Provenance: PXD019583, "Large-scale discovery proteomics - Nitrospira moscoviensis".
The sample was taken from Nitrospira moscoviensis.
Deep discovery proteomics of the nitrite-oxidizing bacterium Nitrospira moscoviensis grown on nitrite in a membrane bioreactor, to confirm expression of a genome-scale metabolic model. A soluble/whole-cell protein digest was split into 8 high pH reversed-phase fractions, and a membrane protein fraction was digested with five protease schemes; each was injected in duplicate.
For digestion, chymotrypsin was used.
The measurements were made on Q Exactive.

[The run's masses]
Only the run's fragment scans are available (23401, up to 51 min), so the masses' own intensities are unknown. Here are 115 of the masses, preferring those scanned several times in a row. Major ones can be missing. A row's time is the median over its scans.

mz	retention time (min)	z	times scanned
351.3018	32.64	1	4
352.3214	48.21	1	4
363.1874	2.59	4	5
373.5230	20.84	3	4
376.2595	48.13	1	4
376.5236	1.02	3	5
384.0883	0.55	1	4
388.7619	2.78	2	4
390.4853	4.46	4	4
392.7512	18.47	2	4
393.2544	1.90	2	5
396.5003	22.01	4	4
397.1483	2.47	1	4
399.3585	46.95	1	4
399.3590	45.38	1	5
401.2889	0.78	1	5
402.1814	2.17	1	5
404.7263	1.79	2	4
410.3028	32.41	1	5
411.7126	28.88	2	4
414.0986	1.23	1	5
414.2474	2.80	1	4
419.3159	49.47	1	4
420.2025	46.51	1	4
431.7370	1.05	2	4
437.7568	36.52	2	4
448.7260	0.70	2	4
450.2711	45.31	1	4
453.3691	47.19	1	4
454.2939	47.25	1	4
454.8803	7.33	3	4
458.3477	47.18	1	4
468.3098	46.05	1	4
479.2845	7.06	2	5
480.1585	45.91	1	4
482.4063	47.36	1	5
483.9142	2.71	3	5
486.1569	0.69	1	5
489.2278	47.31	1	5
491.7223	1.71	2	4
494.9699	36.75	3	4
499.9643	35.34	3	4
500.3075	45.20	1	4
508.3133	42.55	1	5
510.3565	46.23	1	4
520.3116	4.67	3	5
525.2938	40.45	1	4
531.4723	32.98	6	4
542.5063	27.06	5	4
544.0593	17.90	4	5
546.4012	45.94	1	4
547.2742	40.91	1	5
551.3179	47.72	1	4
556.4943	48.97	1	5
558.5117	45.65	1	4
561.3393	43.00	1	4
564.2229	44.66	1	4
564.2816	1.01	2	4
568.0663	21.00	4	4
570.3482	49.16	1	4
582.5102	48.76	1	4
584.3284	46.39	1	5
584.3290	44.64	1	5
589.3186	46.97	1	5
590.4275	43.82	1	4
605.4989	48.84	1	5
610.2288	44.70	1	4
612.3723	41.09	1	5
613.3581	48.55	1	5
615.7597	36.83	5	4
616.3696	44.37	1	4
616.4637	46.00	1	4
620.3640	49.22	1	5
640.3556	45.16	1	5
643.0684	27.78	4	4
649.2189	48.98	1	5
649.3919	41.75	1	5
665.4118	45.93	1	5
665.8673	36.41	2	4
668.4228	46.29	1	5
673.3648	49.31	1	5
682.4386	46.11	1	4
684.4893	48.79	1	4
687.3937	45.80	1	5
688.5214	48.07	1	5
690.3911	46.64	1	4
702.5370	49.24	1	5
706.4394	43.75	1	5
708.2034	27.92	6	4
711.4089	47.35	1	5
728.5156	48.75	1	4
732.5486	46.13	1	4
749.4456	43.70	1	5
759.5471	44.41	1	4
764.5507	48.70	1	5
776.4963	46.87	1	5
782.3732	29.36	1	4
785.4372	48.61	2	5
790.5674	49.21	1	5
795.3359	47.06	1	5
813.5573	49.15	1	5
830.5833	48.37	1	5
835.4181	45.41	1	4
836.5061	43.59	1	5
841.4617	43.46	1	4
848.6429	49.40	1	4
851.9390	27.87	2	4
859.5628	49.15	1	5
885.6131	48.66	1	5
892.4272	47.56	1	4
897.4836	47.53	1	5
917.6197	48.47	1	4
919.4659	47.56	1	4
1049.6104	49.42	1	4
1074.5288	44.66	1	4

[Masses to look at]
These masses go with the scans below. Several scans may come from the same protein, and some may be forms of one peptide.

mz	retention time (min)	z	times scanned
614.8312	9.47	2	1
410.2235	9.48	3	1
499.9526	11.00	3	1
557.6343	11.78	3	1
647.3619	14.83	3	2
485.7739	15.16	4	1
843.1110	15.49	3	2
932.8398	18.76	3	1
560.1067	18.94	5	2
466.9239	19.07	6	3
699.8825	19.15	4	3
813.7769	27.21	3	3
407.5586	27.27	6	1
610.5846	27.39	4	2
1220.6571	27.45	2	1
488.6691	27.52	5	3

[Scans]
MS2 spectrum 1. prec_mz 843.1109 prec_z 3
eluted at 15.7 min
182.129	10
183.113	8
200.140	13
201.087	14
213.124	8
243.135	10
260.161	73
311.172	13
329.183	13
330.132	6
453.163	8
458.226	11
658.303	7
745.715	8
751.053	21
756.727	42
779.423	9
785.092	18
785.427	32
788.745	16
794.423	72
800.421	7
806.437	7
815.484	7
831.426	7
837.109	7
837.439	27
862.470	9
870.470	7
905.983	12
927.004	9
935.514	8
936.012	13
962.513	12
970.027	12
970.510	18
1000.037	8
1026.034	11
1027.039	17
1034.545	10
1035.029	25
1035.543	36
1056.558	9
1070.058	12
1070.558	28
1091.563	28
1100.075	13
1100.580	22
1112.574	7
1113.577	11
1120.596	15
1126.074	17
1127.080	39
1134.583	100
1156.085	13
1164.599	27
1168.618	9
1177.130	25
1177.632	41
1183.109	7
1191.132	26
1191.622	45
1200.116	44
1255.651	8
Peaks accounted for:
260.161 y2
935.514 y16++
1000.037 y17++
1035.543 y18++
1100.075 y19++
1164.599 y20++
1200.116 y21++
200.140 b2
329.183 b3
458.226 b4
658.303 b6
1255.651 b11
905.983 b16++
970.027 b17++
1034.545 b18++
1070.058 b19++
1134.583 b20++
1191.132 b21++
243.135 y2-NH3
862.470 y15-H2O++
927.004 y16-NH3++
1027.039 y18-NH3++
1091.563 y19-NH3++
1156.085 y20-NH3++
182.129 b2-H2O
183.113 b2-NH3
311.172 b3-H2O
1026.034 b18-NH3++
1126.074 b20-NH3++
837.109 prec-H2O+++
837.439 prec-NH3+++
201.087 internal AE
330.132 internal AEE
936.012 y16++ isotope
1070.558 b19++ isotope
1100.580 y19++ isotope
Best match: KAEEAEKARLEQERAAKEAEIQ
Confidence: almost certain
Source protein: OmpA-like domain-containing protein (NITMOv2_2507, A0A0K2GD97)

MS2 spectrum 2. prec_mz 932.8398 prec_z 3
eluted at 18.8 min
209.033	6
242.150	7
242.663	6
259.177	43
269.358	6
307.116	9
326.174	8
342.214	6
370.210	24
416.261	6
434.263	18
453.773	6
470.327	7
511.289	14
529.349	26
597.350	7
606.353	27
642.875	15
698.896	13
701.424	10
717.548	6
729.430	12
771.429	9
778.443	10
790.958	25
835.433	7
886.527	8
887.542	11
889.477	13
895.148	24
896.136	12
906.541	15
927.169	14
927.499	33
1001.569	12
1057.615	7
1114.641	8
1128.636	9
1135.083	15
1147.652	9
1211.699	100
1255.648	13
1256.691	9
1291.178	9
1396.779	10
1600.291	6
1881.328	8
Peaks accounted for:
416.261 y3
529.349 y4
729.430 y6
1057.615 y9
1128.636 y10
642.875 y11++
771.429 y13++
1255.648 b11
1396.779 y12-NH3
698.896 y12-NH3++
927.169 prec-NH3+++
927.499 prec-NH3+++ isotope
Best match: KAEEAEKARLEQERAAKEAEIQRL
Confidence: highly likely
Source protein: OmpA-like domain-containing protein (NITMOv2_2507, A0A0K2GD97)

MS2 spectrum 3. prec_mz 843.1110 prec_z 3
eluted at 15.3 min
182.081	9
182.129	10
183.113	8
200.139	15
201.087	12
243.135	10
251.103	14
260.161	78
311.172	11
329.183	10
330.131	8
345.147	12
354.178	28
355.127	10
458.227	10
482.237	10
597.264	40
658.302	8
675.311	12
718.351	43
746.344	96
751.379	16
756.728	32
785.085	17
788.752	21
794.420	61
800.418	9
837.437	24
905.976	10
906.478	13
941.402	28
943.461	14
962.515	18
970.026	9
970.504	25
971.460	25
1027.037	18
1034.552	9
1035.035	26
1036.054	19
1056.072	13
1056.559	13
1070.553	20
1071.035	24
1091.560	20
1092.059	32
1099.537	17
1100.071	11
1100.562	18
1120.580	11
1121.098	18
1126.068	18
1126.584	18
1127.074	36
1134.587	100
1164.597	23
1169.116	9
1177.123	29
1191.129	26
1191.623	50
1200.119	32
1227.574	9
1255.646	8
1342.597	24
Same precursor as scan 1 and at about the same time. Recurring here: that scan's b17++, b18++, b20++, b21++, y2, y19++, y20++ and y21++.
Peaks accounted for:
260.161 y2
1100.071 y19++
1164.597 y20++
1200.119 y21++
800.418 y21+++
200.139 b2
329.183 b3
458.227 b4
658.302 b6
905.976 b16++
970.026 b17++
1034.552 b18++
1134.587 b20++
1191.129 b21++
243.135 y2-NH3
1126.584 y10-H2O
1027.037 y18-NH3++
1091.560 y19-NH3++
182.129 b2-H2O
183.113 b2-NH3
311.172 b3-H2O
1126.068 b20-NH3++
837.437 prec-NH3+++
330.131 internal AEE
906.478 b16++ isotope
1092.059 y19-NH3++ isotope
1191.623 b21++ isotope
Best match: KAEEAEKARLEQERAAKEAEIQ
Confidence: almost certain
Source protein: OmpA-like domain-containing protein (NITMOv2_2507, A0A0K2GD97)

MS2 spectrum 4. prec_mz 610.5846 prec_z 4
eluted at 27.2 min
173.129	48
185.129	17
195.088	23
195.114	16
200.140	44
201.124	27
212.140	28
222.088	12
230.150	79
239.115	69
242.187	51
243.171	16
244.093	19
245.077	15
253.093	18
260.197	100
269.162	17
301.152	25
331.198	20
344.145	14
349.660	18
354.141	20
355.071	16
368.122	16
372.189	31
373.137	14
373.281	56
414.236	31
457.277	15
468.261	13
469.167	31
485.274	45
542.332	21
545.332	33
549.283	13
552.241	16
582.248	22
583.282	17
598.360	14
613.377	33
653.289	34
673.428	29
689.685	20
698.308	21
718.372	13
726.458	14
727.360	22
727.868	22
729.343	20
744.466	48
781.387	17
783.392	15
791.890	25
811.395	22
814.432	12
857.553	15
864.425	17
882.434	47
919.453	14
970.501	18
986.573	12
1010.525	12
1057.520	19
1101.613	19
Peaks accounted for:
260.197 y2
373.281 y3
545.332 y5
673.428 y6
744.466 y7
857.553 y8
986.573 y9
1101.613 y10
230.150 b2
331.198 b3
468.261 b4
583.282 b5
698.308 b6
349.660 b6++
811.395 b7
882.434 b8
1010.525 b9
549.283 b10++
727.360 b13++
791.890 b14++
689.685 b19+++
242.187 y2-H2O
243.171 y2-NH3
726.458 y7-H2O
212.140 b2-H2O
864.425 b8-H2O
718.372 b13-H2O++
173.129 internal SL-CO
185.129 internal LA
200.140 internal AK
201.124 internal SL
239.115 internal TH
244.093 internal QD
245.077 internal DE
253.093 internal HD
301.152 internal KGD
344.145 internal DDL
354.141 internal THD
368.122 internal HDD
372.189 internal AKGD
373.137 internal QDE
414.236 internal KGDI
457.277 internal KSLQ
469.167 internal THDD
727.868 b13++ isotope
Best match: TKTHDDLAKSLQDEIAKGDIKL
Confidence: almost certain
Source protein: OmpA-like domain-containing protein (NITMOv2_2507, A0A0K2GD97)

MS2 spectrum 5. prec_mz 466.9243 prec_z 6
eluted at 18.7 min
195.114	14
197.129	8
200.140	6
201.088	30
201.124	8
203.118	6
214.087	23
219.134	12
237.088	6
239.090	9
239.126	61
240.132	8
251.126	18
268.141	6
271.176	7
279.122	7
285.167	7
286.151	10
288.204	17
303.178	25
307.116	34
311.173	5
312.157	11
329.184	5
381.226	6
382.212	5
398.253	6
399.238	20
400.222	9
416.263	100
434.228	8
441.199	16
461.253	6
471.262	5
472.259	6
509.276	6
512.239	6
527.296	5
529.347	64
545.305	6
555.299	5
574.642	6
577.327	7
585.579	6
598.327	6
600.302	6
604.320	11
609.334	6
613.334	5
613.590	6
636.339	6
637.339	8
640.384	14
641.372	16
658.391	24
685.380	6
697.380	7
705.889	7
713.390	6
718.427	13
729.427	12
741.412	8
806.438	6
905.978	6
Same neutral mass as scan 2, in a different charge state and at about the same time. Recurring here: that scan's y3, y4 and y6.
Peaks accounted for:
288.204 y2
416.263 y3
529.347 y4
658.391 y5
729.427 y6
200.140 b2
329.184 b3
905.978 b16++
604.320 b16+++
271.176 y2-NH3
398.253 y3-H2O
399.238 y3-NH3
640.384 y5-H2O
311.173 b3-H2O
312.157 b3-NH3
441.199 b4-NH3
512.239 b5-NH3
555.299 b10-NH3++
201.088 internal AE
268.141 internal ER-H2O
285.167 internal QR
286.151 internal ER
400.222 internal AEKA
527.296 internal RLEQ
Best match: KAEEAEKARLEQERAAKEAEIQRL
Confidence: highly likely
Source protein: OmpA-like domain-containing protein (NITMOv2_2507, A0A0K2GD97)

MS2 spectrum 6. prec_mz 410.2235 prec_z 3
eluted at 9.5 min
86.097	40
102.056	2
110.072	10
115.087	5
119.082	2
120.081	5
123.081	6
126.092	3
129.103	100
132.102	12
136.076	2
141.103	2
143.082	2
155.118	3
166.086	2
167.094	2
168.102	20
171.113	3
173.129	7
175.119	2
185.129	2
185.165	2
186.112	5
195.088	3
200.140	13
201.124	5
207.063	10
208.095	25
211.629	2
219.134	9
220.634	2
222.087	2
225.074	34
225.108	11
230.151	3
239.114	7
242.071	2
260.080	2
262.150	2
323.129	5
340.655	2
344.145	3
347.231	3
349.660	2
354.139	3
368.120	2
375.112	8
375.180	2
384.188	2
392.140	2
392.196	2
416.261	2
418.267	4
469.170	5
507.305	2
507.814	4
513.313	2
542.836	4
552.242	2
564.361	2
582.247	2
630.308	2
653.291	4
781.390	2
Peaks accounted for:
132.102 y1
219.134 y2
347.231 y3
418.267 y4
230.151 b2
349.660 b6++
201.124 y2-H2O
340.655 b6-H2O++
344.145 internal DDL
354.139 internal THD
368.120 internal HDD
469.170 internal THDD
86.097 L/I immonium
110.072 H immonium
Best match: TKTHDDLAKSL
Confidence: almost certain
Source protein: OmpA-like domain-containing protein (NITMOv2_2507, A0A0K2GD97)

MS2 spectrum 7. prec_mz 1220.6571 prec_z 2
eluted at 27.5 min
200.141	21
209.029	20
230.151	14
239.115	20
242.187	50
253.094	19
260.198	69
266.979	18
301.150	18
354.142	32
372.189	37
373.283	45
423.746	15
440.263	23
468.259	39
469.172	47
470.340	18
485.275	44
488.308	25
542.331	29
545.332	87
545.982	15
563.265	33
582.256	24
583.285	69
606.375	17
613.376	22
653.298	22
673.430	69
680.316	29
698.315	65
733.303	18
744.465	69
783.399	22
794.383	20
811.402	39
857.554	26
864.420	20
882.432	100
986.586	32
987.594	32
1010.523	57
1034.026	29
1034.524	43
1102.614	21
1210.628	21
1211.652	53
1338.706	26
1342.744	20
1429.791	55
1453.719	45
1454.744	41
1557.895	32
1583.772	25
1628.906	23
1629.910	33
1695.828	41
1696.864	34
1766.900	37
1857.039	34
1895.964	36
Peaks accounted for:
260.198 y2
373.283 y3
488.308 y4
545.332 y5
673.430 y6
744.465 y7
857.554 y8
986.586 y9
1342.744 y12
1429.791 y13
1557.895 y14
1628.906 y15
1857.039 y17
230.151 b2
468.259 b4
583.285 b5
698.315 b6
811.402 b7
882.432 b8
1010.523 b9
1210.628 b11
1338.706 b12
1453.719 b13
1766.900 b16
1034.026 b19++
242.187 y2-H2O
794.383 b7-NH3
864.420 b8-H2O
440.263 a4
783.399 a7
1211.652 prec-NH3++
200.141 internal AK
239.115 internal TH
253.094 internal HD
301.150 internal KGD
354.142 internal THD
372.189 internal AKGD
469.172 internal THDD
987.594 y9 isotope
1034.524 b19++ isotope
1629.910 y15 isotope
Best match: TKTHDDLAKSLQDEIAKGDIKL with an M+1 precursor
Confidence: highly likely
Source protein: OmpA-like domain-containing protein (NITMOv2_2507, A0A0K2GD97)

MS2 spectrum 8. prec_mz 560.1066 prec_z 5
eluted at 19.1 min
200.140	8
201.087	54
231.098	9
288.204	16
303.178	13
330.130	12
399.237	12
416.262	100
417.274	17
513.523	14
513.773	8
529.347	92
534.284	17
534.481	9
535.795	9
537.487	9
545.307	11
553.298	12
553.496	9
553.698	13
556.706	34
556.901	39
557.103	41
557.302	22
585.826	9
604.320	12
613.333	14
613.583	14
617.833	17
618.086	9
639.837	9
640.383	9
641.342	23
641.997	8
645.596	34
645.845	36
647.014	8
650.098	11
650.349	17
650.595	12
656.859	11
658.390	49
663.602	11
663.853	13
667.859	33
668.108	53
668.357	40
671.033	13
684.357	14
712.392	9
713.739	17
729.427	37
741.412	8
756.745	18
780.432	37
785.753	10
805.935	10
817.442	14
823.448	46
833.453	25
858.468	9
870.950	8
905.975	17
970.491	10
Same neutral mass as scan 2, at another charge and at about the same time. Shared peaks include scan 2's y3, y4 and y6.
Peaks accounted for:
288.204 y2
416.262 y3
529.347 y4
658.390 y5
729.427 y6
858.468 y7
713.739 y18+++
780.432 y20+++
823.448 y21+++
200.140 b2
905.975 b16++
604.320 b16+++
647.014 b17+++
399.237 y3-NH3
640.383 y5-H2O
556.706 prec-NH3^5
201.087 internal AE
330.130 internal AEE
Best match: KAEEAEKARLEQERAAKEAEIQRL
Confidence: almost certain
Source protein: OmpA-like domain-containing protein (NITMOv2_2507, A0A0K2GD97)

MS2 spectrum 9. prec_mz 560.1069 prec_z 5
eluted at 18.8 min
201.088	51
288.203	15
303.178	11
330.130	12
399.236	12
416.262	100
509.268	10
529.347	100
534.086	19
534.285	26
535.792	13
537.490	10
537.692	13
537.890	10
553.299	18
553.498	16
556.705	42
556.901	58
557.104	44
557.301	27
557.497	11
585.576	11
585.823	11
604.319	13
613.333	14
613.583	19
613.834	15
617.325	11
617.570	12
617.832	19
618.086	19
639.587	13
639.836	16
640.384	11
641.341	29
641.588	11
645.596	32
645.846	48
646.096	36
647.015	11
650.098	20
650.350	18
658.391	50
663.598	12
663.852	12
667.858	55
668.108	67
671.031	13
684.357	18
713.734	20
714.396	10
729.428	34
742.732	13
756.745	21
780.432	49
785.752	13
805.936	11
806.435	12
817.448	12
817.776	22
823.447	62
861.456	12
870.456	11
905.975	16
The same neutral mass as scan 2, at another charge and at about the same time. The peaks in common include scan 2's y3, y4 and y6.
Peaks accounted for:
288.203 y2
416.262 y3
529.347 y4
658.391 y5
729.428 y6
713.734 y18+++
780.432 y20+++
823.447 y21+++
870.456 b15++
905.975 b16++
604.319 b16+++
647.015 b17+++
399.236 y3-NH3
640.384 y5-H2O
861.456 b15-H2O++
556.705 prec-NH3^5
330.130 internal AEE
556.901 prec-NH3^5 isotope
557.104 prec-NH3^5 2nd isotope
557.301 prec-NH3^5 3rd isotope
Best match: KAEEAEKARLEQERAAKEAEIQRL
Confidence: almost certain
Source protein: OmpA-like domain-containing protein (NITMOv2_2507, A0A0K2GD97)

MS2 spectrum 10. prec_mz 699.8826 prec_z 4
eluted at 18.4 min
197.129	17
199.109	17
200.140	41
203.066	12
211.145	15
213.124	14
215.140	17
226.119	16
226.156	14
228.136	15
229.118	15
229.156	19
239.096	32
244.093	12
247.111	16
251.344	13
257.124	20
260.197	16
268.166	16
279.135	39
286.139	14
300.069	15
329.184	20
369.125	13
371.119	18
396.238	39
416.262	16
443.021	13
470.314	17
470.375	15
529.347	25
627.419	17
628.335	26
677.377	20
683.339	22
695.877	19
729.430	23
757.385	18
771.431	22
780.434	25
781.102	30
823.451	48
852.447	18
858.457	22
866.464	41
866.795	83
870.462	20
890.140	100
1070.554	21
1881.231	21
The same neutral mass as scan 5, at another charge and at about the same time. Recurring here: scan 5's b2, b3, y3, y4 and y6.
Peaks accounted for:
416.262 y3
529.347 y4
729.430 y6
771.431 y13++
780.434 y20+++
823.451 y21+++
866.464 y22+++
890.140 y23+++
200.140 b2
329.184 b3
628.335 b11++
870.462 b15++
866.795 y22+++ isotope
Best match: KAEEAEKARLEQERAAKEAEIQRL
Confidence: highly likely
Source protein: OmpA-like domain-containing protein (NITMOv2_2507, A0A0K2GD97)

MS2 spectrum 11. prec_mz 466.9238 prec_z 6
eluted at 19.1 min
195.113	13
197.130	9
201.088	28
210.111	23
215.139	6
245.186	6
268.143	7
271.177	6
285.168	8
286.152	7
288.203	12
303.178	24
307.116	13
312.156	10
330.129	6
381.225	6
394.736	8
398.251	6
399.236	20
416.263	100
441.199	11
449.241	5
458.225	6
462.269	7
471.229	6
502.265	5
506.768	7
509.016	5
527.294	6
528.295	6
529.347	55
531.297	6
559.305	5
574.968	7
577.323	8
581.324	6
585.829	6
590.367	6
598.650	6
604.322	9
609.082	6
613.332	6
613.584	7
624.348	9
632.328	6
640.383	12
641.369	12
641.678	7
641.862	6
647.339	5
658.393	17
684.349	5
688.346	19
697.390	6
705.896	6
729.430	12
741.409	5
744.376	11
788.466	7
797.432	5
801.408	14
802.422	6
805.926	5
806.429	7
The same neutral mass as scan 9, at another charge and at about the same time. Recurring here: that scan's b16+++, y2, y3, y4, y5 and y6.
Peaks accounted for:
288.203 y2
416.263 y3
529.347 y4
658.393 y5
729.430 y6
458.225 b4
604.322 b16+++
271.177 y2-NH3
398.251 y3-H2O
399.236 y3-NH3
640.383 y5-H2O
641.369 y5-NH3
312.156 b3-NH3
441.199 b4-NH3
201.088 internal AE
268.143 internal ER-H2O
285.168 internal QR
286.152 internal ER
330.129 internal AEE
527.294 internal RLEQ
Best match: KAEEAEKARLEQERAAKEAEIQRL
Confidence: highly likely
Source protein: OmpA-like domain-containing protein (NITMOv2_2507, A0A0K2GD97)

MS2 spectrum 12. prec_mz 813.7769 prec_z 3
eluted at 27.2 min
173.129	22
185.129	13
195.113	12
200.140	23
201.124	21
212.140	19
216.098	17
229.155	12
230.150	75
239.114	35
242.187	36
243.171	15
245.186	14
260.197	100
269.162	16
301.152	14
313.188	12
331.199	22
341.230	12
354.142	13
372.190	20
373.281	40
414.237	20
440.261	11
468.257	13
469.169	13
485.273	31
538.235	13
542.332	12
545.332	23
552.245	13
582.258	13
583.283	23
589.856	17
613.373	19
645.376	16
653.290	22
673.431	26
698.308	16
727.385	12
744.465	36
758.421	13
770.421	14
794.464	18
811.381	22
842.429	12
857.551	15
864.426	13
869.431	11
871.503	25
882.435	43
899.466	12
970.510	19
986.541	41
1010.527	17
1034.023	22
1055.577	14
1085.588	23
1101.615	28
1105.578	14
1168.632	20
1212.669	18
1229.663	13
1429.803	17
Same neutral mass as scan 4, at another charge and at about the same time. Recurring here: that scan's b9, y2, y3, y5, y6, y7, y8 and y10.
Peaks accounted for:
260.197 y2
373.281 y3
545.332 y5
673.431 y6
744.465 y7
857.551 y8
1101.615 y10
1229.663 y11
1429.803 y13
871.503 y16++
986.541 y18++
1105.578 y20++
230.150 b2
331.199 b3
468.257 b4
583.283 b5
698.308 b6
811.381 b7
882.435 b8
1010.527 b9
1034.023 b19++
242.187 y2-H2O
243.171 y2-NH3
1212.669 y11-NH3
212.140 b2-H2O
313.188 b3-H2O
864.426 b8-H2O
440.261 a4
173.129 internal SL-CO
185.129 internal LA
200.140 internal AK
201.124 internal SL
239.114 internal TH
301.152 internal KGD
354.142 internal THD
372.190 internal AKGD
414.237 internal KGDI
469.169 internal THDD
Best match: TKTHDDLAKSLQDEIAKGDIKL
Confidence: almost certain
Source protein: OmpA-like domain-containing protein (NITMOv2_2507, A0A0K2GD97)

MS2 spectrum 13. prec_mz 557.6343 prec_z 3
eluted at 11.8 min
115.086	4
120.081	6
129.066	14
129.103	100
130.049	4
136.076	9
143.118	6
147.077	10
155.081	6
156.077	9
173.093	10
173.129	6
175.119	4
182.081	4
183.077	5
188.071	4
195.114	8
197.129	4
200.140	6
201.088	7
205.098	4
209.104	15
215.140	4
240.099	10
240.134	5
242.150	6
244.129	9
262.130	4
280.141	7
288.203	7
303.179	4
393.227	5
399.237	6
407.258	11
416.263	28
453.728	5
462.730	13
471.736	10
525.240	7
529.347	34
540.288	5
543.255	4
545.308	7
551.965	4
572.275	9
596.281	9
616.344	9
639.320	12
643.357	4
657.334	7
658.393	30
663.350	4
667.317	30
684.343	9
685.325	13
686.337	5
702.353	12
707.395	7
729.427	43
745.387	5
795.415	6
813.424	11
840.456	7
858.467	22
Compared with scan 8, this peptide measures about 1125.62 Da lighter. Shared peaks include that scan's y2, y3, y4, y5, y6 and y7.
Peaks accounted for:
288.203 y2
416.263 y3
529.347 y4
658.393 y5
729.427 y6
858.467 y7
707.395 y12++
543.255 b4
685.325 b6
813.424 b7
471.736 b8++
399.237 y3-NH3
840.456 y7-H2O
240.099 b2-H2O
525.240 b4-H2O
596.281 b5-H2O
667.317 b6-H2O
795.415 b7-H2O
462.730 b8-H2O++
657.334 a6
551.965 prec-NH3+++
173.093 internal EA-CO
183.077 internal EA-H2O
200.140 internal AK
201.088 internal EA
242.150 internal IQ
Best match: EQERAAKEAEIQRL
Confidence: almost certain
Source protein: OmpA-like domain-containing protein (NITMOv2_2507, A0A0K2GD97)

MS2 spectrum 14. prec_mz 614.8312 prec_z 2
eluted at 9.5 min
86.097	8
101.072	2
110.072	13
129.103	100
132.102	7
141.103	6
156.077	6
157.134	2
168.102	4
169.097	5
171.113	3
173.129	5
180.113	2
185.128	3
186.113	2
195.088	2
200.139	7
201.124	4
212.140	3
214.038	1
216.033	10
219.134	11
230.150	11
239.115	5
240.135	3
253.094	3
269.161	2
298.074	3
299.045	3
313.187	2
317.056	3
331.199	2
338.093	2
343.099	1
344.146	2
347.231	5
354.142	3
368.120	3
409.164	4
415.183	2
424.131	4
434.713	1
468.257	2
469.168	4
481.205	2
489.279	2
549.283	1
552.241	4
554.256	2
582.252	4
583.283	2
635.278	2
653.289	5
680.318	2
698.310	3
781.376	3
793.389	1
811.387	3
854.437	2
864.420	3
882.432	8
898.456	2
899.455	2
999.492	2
The same neutral mass as scan 6, in a different charge state and at about the same time. Recurring here: scan 6's b2, y1, y2 and y3.
Peaks accounted for:
132.102 y1
219.134 y2
347.231 y3
898.456 y8
230.150 b2
331.199 b3
468.257 b4
583.283 b5
698.310 b6
811.387 b7
882.432 b8
549.283 b10++
201.124 y2-H2O
212.140 b2-H2O
313.187 b3-H2O
793.389 b7-H2O
864.420 b8-H2O
854.437 a8
344.146 internal DDL
354.142 internal THD
368.120 internal HDD
415.183 internal DDLA
469.168 internal THDD
481.205 internal HDDL
86.097 L/I immonium
110.072 H immonium
Best match: TKTHDDLAKSL
Confidence: almost certain
Source protein: OmpA-like domain-containing protein (NITMOv2_2507, A0A0K2GD97)

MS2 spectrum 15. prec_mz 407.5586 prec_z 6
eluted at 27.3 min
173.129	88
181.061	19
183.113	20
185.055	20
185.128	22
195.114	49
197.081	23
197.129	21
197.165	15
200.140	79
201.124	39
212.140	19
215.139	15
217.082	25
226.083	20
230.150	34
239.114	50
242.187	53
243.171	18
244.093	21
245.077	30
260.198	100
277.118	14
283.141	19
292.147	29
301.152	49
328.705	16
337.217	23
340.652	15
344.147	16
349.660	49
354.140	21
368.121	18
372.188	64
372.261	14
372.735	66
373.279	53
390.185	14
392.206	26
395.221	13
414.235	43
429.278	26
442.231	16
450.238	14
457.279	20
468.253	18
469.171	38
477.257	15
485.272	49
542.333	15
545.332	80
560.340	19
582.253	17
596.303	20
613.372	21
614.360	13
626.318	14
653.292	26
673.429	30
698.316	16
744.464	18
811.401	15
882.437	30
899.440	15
Peaks accounted for:
260.198 y2
373.279 y3
545.332 y5
673.429 y6
337.217 y6++
744.464 y7
372.735 y7++
429.278 y8++
230.150 b2
468.253 b4
292.147 b5++
698.316 b6
349.660 b6++
811.401 b7
882.437 b8
242.187 y2-H2O
243.171 y2-NH3
328.705 y6-NH3++
212.140 b2-H2O
283.141 b5-H2O++
340.652 b6-H2O++
301.152 internal KGD
344.147 internal DDL
354.140 internal THD
368.121 internal HDD
372.188 internal AKGD
414.235 internal KGDI
457.279 internal KSLQ
469.171 internal THDD
Best match: TKTHDDLAKSLQDEIAKGDIKL with an M+1 precursor
Confidence: almost certain
Source protein: OmpA-like domain-containing protein (NITMOv2_2507, A0A0K2GD97)

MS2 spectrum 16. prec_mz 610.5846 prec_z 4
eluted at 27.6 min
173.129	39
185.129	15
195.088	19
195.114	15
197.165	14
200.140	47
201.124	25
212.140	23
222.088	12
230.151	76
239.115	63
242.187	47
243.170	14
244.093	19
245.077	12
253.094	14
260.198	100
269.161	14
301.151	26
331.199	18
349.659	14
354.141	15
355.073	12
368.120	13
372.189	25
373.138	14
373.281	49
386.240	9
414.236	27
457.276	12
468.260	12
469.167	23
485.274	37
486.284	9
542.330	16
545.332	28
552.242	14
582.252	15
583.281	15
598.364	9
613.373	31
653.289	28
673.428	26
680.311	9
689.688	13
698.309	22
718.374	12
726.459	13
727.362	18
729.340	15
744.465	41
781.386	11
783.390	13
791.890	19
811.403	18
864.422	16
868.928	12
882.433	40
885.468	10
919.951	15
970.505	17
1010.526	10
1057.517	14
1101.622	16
The same precursor as scan 4 and at about the same time. Recurring here: scan 4's b14++, b19+++, y2, y3, y5, y6, y7 and y10.
Peaks accounted for:
260.198 y2
373.281 y3
545.332 y5
673.428 y6
744.465 y7
1101.622 y10
230.151 b2
331.199 b3
468.260 b4
583.281 b5
698.309 b6
349.659 b6++
811.403 b7
882.433 b8
1010.526 b9
727.362 b13++
791.890 b14++
689.688 b19+++
242.187 y2-H2O
243.170 y2-NH3
726.459 y7-H2O
212.140 b2-H2O
680.311 b6-H2O
864.422 b8-H2O
718.374 b13-H2O++
173.129 internal SL-CO
185.129 internal LA
200.140 internal AK
201.124 internal SL
239.115 internal TH
244.093 internal QD
245.077 internal DE
253.094 internal HD
301.151 internal KGD
354.141 internal THD
368.120 internal HDD
372.189 internal AKGD
373.138 internal QDE
414.236 internal KGDI
457.276 internal KSLQ
469.167 internal THDD
Best match: TKTHDDLAKSLQDEIAKGDIKL
Confidence: almost certain
Source protein: OmpA-like domain-containing protein (NITMOv2_2507, A0A0K2GD97)

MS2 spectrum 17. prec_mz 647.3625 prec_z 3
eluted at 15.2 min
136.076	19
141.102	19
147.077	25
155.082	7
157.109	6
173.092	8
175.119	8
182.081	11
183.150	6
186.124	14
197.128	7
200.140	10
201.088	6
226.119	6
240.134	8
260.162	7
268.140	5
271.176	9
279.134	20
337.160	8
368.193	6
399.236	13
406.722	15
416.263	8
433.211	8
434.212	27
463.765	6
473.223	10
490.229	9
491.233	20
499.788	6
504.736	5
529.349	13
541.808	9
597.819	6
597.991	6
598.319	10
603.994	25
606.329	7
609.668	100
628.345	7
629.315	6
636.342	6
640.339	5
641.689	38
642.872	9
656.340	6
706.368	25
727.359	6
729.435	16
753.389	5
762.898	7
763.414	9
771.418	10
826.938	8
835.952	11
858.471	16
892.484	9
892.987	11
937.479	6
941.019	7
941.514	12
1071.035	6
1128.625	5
Compared with scan 13, this peptide measures about 269.18 Da heavier. Shared peaks include that scan's y3, y4, y6 and y7. Shifted by that mass, divided by the ion's charge: scan 13's b8++ to 606.329 (b10++ here).
Peaks accounted for:
416.263 y3
529.349 y4
729.435 y6
858.471 y7
1128.625 y10
642.872 y11++
771.418 y13++
835.952 y14++
892.484 y15++
399.236 b3
656.340 b5
406.722 b6++
541.808 b9++
606.329 b10++
706.368 b12++
762.898 b13++
826.938 b14++
271.176 y2-NH3
937.479 b8-NH3
597.819 b10-NH3++
628.345 a5
641.689 prec-NH3+++
892.987 y15++ isotope
Best match: RLEQERAAKEAEIQRL
Confidence: almost certain
Source protein: OmpA-like domain-containing protein (NITMOv2_2507, A0A0K2GD97)

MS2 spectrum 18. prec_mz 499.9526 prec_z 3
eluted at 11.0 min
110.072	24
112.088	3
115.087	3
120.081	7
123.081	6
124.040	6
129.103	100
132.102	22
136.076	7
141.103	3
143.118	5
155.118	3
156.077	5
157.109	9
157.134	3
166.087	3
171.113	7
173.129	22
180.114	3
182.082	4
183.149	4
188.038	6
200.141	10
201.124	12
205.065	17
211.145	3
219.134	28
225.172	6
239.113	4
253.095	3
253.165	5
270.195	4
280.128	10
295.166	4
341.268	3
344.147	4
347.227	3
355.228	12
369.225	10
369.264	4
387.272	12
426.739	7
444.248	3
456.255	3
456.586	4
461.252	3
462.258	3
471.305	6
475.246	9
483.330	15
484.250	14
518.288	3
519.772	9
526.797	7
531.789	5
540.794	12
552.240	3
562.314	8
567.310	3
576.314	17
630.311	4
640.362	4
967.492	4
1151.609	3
Relative to scan 6, this peptide measures about 269.19 Da heavier. Recurring here: scan 6's y1, y2 and y3. Shifted by that mass, divided by the ion's charge: that scan's b6++ to 484.250 (b8++ here).
Peaks accounted for:
132.102 y1
219.134 y2
347.227 y3
270.195 b2
369.225 b6++
426.739 b7++
967.492 b8
484.250 b8++
540.794 b9++
1151.609 b10
576.314 b10++
640.362 b11++
201.124 y2-H2O
253.165 b2-NH3
475.246 b8-H2O++
531.789 b9-H2O++
567.310 b10-H2O++
344.147 internal DDL
110.072 H immonium
112.088 R-NH3 immonium
Best match: RLTKTHDDLAKSL
Confidence: almost certain
Source protein: OmpA-like domain-containing protein (NITMOv2_2507, A0A0K2GD97)

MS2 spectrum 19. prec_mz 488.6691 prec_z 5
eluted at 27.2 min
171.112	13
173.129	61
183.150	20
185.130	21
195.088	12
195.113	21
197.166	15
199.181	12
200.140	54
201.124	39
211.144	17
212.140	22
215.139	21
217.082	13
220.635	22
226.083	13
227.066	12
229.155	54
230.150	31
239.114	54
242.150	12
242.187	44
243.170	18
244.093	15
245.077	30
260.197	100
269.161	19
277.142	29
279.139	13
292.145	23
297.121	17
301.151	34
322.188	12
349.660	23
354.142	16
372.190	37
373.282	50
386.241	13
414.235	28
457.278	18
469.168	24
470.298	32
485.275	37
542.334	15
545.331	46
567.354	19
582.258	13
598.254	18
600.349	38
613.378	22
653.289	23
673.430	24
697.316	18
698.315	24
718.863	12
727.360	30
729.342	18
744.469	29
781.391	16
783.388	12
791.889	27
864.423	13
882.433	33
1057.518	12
The same neutral mass as scan 4, in a different charge state and at about the same time. The peaks in common include scan 4's b6++, b8, b14++, y2, y3, y5, y6 and y7.
Peaks accounted for:
260.197 y2
373.282 y3
545.331 y5
673.430 y6
744.469 y7
230.150 b2
292.145 b5++
698.315 b6
349.660 b6++
882.433 b8
791.889 b14++
242.187 y2-H2O
243.170 y2-NH3
470.298 y4-H2O
212.140 b2-H2O
864.423 b8-H2O
718.863 b13-NH3++
301.151 internal KGD
354.142 internal THD
372.190 internal AKGD
414.235 internal KGDI
457.278 internal KSLQ
469.168 internal THDD
Best match: TKTHDDLAKSLQDEIAKGDIKL
Confidence: almost certain
Source protein: OmpA-like domain-containing protein (NITMOv2_2507, A0A0K2GD97)

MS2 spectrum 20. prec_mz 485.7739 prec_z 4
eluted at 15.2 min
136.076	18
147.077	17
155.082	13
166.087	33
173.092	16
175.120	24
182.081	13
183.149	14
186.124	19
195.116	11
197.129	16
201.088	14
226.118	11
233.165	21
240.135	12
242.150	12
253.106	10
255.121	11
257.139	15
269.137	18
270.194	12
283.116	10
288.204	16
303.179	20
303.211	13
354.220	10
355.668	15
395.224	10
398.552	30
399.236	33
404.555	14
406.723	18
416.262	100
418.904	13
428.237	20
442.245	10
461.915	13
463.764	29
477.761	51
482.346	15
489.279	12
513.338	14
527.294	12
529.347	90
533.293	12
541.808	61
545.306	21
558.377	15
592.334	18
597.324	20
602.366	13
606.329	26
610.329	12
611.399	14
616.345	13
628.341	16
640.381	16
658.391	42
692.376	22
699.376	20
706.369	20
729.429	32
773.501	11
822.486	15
Same neutral mass as scan 17, in a different charge state and at about the same time. The peaks in common include scan 17's b3, b6++, b9++, b10++, b12++, y3, y4 and y6.
Peaks accounted for:
288.204 y2
416.262 y3
529.347 y4
658.391 y5
729.429 y6
270.194 b2
399.236 b3
527.294 b4
406.723 b6++
442.245 b7++
477.761 b8++
541.808 b9++
606.329 b10++
404.555 b10+++
428.237 b11+++
706.369 b12++
640.381 y5-H2O
533.293 b9-NH3++
597.324 b10-H2O++
173.092 internal EA-CO
201.088 internal EA
242.150 internal IQ
Best match: RLEQERAAKEAEIQRL
Confidence: almost certain
Source protein: OmpA-like domain-containing protein (NITMOv2_2507, A0A0K2GD97)

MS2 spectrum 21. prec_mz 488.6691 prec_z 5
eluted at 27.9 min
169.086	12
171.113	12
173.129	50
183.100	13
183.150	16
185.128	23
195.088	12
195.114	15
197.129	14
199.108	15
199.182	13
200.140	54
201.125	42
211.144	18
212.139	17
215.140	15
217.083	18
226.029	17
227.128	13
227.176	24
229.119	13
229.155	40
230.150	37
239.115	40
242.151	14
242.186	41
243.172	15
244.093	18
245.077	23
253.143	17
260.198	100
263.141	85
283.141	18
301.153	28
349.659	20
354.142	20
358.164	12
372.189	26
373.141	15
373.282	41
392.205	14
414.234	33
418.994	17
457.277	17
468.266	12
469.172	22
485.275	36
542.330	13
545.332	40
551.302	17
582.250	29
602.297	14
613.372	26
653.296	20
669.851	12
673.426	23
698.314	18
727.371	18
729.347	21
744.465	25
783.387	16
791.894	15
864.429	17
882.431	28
The same precursor as scan 19. The peaks in common include that scan's b6++, b8, b14++, y2, y3, y5, y6 and y7.
Peaks accounted for:
260.198 y2
373.282 y3
545.332 y5
673.426 y6
744.465 y7
230.150 b2
468.266 b4
698.314 b6
349.659 b6++
882.431 b8
669.851 b12++
727.371 b13++
791.894 b14++
242.186 y2-H2O
243.172 y2-NH3
212.139 b2-H2O
283.141 b5-H2O++
864.429 b8-H2O
783.387 b14-NH3++
301.153 internal KGD
354.142 internal THD
358.164 internal DEI
372.189 internal AKGD
414.234 internal KGDI
457.277 internal KSLQ
469.172 internal THDD
Best match: TKTHDDLAKSLQDEIAKGDIKL
Confidence: almost certain
Source protein: OmpA-like domain-containing protein (NITMOv2_2507, A0A0K2GD97)

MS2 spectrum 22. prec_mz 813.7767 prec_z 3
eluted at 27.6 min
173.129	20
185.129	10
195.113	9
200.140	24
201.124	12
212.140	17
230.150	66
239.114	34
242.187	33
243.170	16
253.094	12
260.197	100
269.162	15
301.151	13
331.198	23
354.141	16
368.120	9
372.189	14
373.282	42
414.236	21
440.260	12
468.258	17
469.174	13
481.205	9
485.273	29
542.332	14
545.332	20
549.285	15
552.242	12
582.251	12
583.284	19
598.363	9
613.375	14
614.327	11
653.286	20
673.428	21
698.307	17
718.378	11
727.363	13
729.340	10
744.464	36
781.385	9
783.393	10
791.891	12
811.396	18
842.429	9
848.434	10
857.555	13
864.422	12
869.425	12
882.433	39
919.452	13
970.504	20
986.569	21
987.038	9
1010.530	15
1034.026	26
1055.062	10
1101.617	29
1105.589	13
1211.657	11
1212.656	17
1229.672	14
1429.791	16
Same precursor as scan 12 and at about the same time. The peaks in common include scan 12's y5, y6, y7, y8, y10, y11, y13 and y20++.
Peaks accounted for:
260.197 y2
373.282 y3
545.332 y5
673.428 y6
744.464 y7
857.555 y8
1101.617 y10
1229.672 y11
1429.791 y13
1055.062 y19++
1105.589 y20++
230.150 b2
331.198 b3
468.258 b4
583.284 b5
698.307 b6
811.396 b7
882.433 b8
1010.530 b9
549.285 b10++
727.363 b13++
791.891 b14++
848.434 b15++
1034.026 b19++
242.187 y2-H2O
243.170 y2-NH3
1211.657 y11-H2O
1212.656 y11-NH3
212.140 b2-H2O
864.422 b8-H2O
440.260 a4
173.129 internal SL-CO
185.129 internal LA
200.140 internal AK
201.124 internal SL
239.114 internal TH
253.094 internal HD
301.151 internal KGD
354.141 internal THD
368.120 internal HDD
372.189 internal AKGD
414.236 internal KGDI
481.205 internal HDDL
Best match: TKTHDDLAKSLQDEIAKGDIKL
Confidence: almost certain
Source protein: OmpA-like domain-containing protein (NITMOv2_2507, A0A0K2GD97)

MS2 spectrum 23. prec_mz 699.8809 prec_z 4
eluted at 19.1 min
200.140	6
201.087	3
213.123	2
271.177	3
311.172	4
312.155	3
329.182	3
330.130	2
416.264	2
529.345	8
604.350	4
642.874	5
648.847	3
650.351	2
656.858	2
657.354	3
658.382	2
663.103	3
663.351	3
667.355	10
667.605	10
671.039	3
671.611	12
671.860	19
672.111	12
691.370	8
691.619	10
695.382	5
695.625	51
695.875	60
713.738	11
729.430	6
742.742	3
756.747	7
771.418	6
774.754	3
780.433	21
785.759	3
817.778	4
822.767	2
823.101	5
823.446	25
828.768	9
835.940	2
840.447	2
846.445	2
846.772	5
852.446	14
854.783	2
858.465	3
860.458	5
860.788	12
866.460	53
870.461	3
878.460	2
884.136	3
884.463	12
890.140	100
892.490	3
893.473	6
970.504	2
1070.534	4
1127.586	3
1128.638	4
The same neutral mass as scan 8, in a different charge state and at about the same time. Shared peaks include that scan's y3, y4, y5, y6, y7, y18+++, y20+++ and y21+++.
Peaks accounted for:
416.264 y3
529.345 y4
658.382 y5
729.430 y6
858.465 y7
1128.638 y10
642.874 y11++
771.418 y13++
835.940 y14++
892.490 y15++
671.039 y17+++
713.738 y18+++
756.747 y19+++
780.433 y20+++
823.446 y21+++
866.460 y22+++
890.140 y23+++
200.140 b2
329.182 b3
870.461 b15++
271.177 y2-NH3
840.447 y7-H2O
311.172 b3-H2O
312.155 b3-NH3
695.382 prec-H2O++++
695.625 prec-NH3++++
201.087 internal AE
330.130 internal AEE
695.875 prec-NH3++++ isotope
Best match: KAEEAEKARLEQERAAKEAEIQRL
Confidence: almost certain
Source protein: OmpA-like domain-containing protein (NITMOv2_2507, A0A0K2GD97)

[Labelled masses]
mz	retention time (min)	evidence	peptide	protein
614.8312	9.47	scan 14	TKTHDDLAKSL	OmpA-like domain-containing protein (A0A0K2GD97)
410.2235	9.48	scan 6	TKTHDDLAKSL	OmpA-like domain-containing protein (A0A0K2GD97)
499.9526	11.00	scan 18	RLTKTHDDLAKSL	OmpA-like domain-containing protein (A0A0K2GD97)
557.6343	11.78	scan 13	EQERAAKEAEIQRL	OmpA-like domain-containing protein (A0A0K2GD97)
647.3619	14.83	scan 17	RLEQERAAKEAEIQRL	OmpA-like domain-containing protein (A0A0K2GD97)
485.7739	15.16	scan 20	RLEQERAAKEAEIQRL	OmpA-like domain-containing protein (A0A0K2GD97)
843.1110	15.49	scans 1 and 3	KAEEAEKARLEQERAAKEAEIQ	OmpA-like domain-containing protein (A0A0K2GD97)
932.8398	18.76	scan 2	KAEEAEKARLEQERAAKEAEIQRL	OmpA-like domain-containing protein (A0A0K2GD97)
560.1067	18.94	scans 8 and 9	KAEEAEKARLEQERAAKEAEIQRL	OmpA-like domain-containing protein (A0A0K2GD97)
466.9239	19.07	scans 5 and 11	KAEEAEKARLEQERAAKEAEIQRL	OmpA-like domain-containing protein (A0A0K2GD97)
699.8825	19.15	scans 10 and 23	KAEEAEKARLEQERAAKEAEIQRL	OmpA-like domain-containing protein (A0A0K2GD97)
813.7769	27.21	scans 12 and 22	TKTHDDLAKSLQDEIAKGDIKL	OmpA-like domain-containing protein (A0A0K2GD97)
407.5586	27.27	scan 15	TKTHDDLAKSLQDEIAKGDIKL with an M+1 precursor	OmpA-like domain-containing protein (A0A0K2GD97)
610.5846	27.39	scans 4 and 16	TKTHDDLAKSLQDEIAKGDIKL	OmpA-like domain-containing protein (A0A0K2GD97)
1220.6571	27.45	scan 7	TKTHDDLAKSLQDEIAKGDIKL with an M+1 precursor	OmpA-like domain-containing protein (A0A0K2GD97)
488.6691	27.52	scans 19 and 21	TKTHDDLAKSLQDEIAKGDIKL	OmpA-like domain-containing protein (A0A0K2GD97)

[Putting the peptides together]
- Scans 1, 2, 3, 4, 5, 6, 7, 8, 9, 10, 11, 12, 13, 14, 15, 16, 17, 18, 19, 20, 21, 22 and 23: 7 peptides of OmpA-like domain-containing protein (NITMOv2_2507, A0A0K2GD97). These scans cover residues 330-375 of its 513 residues.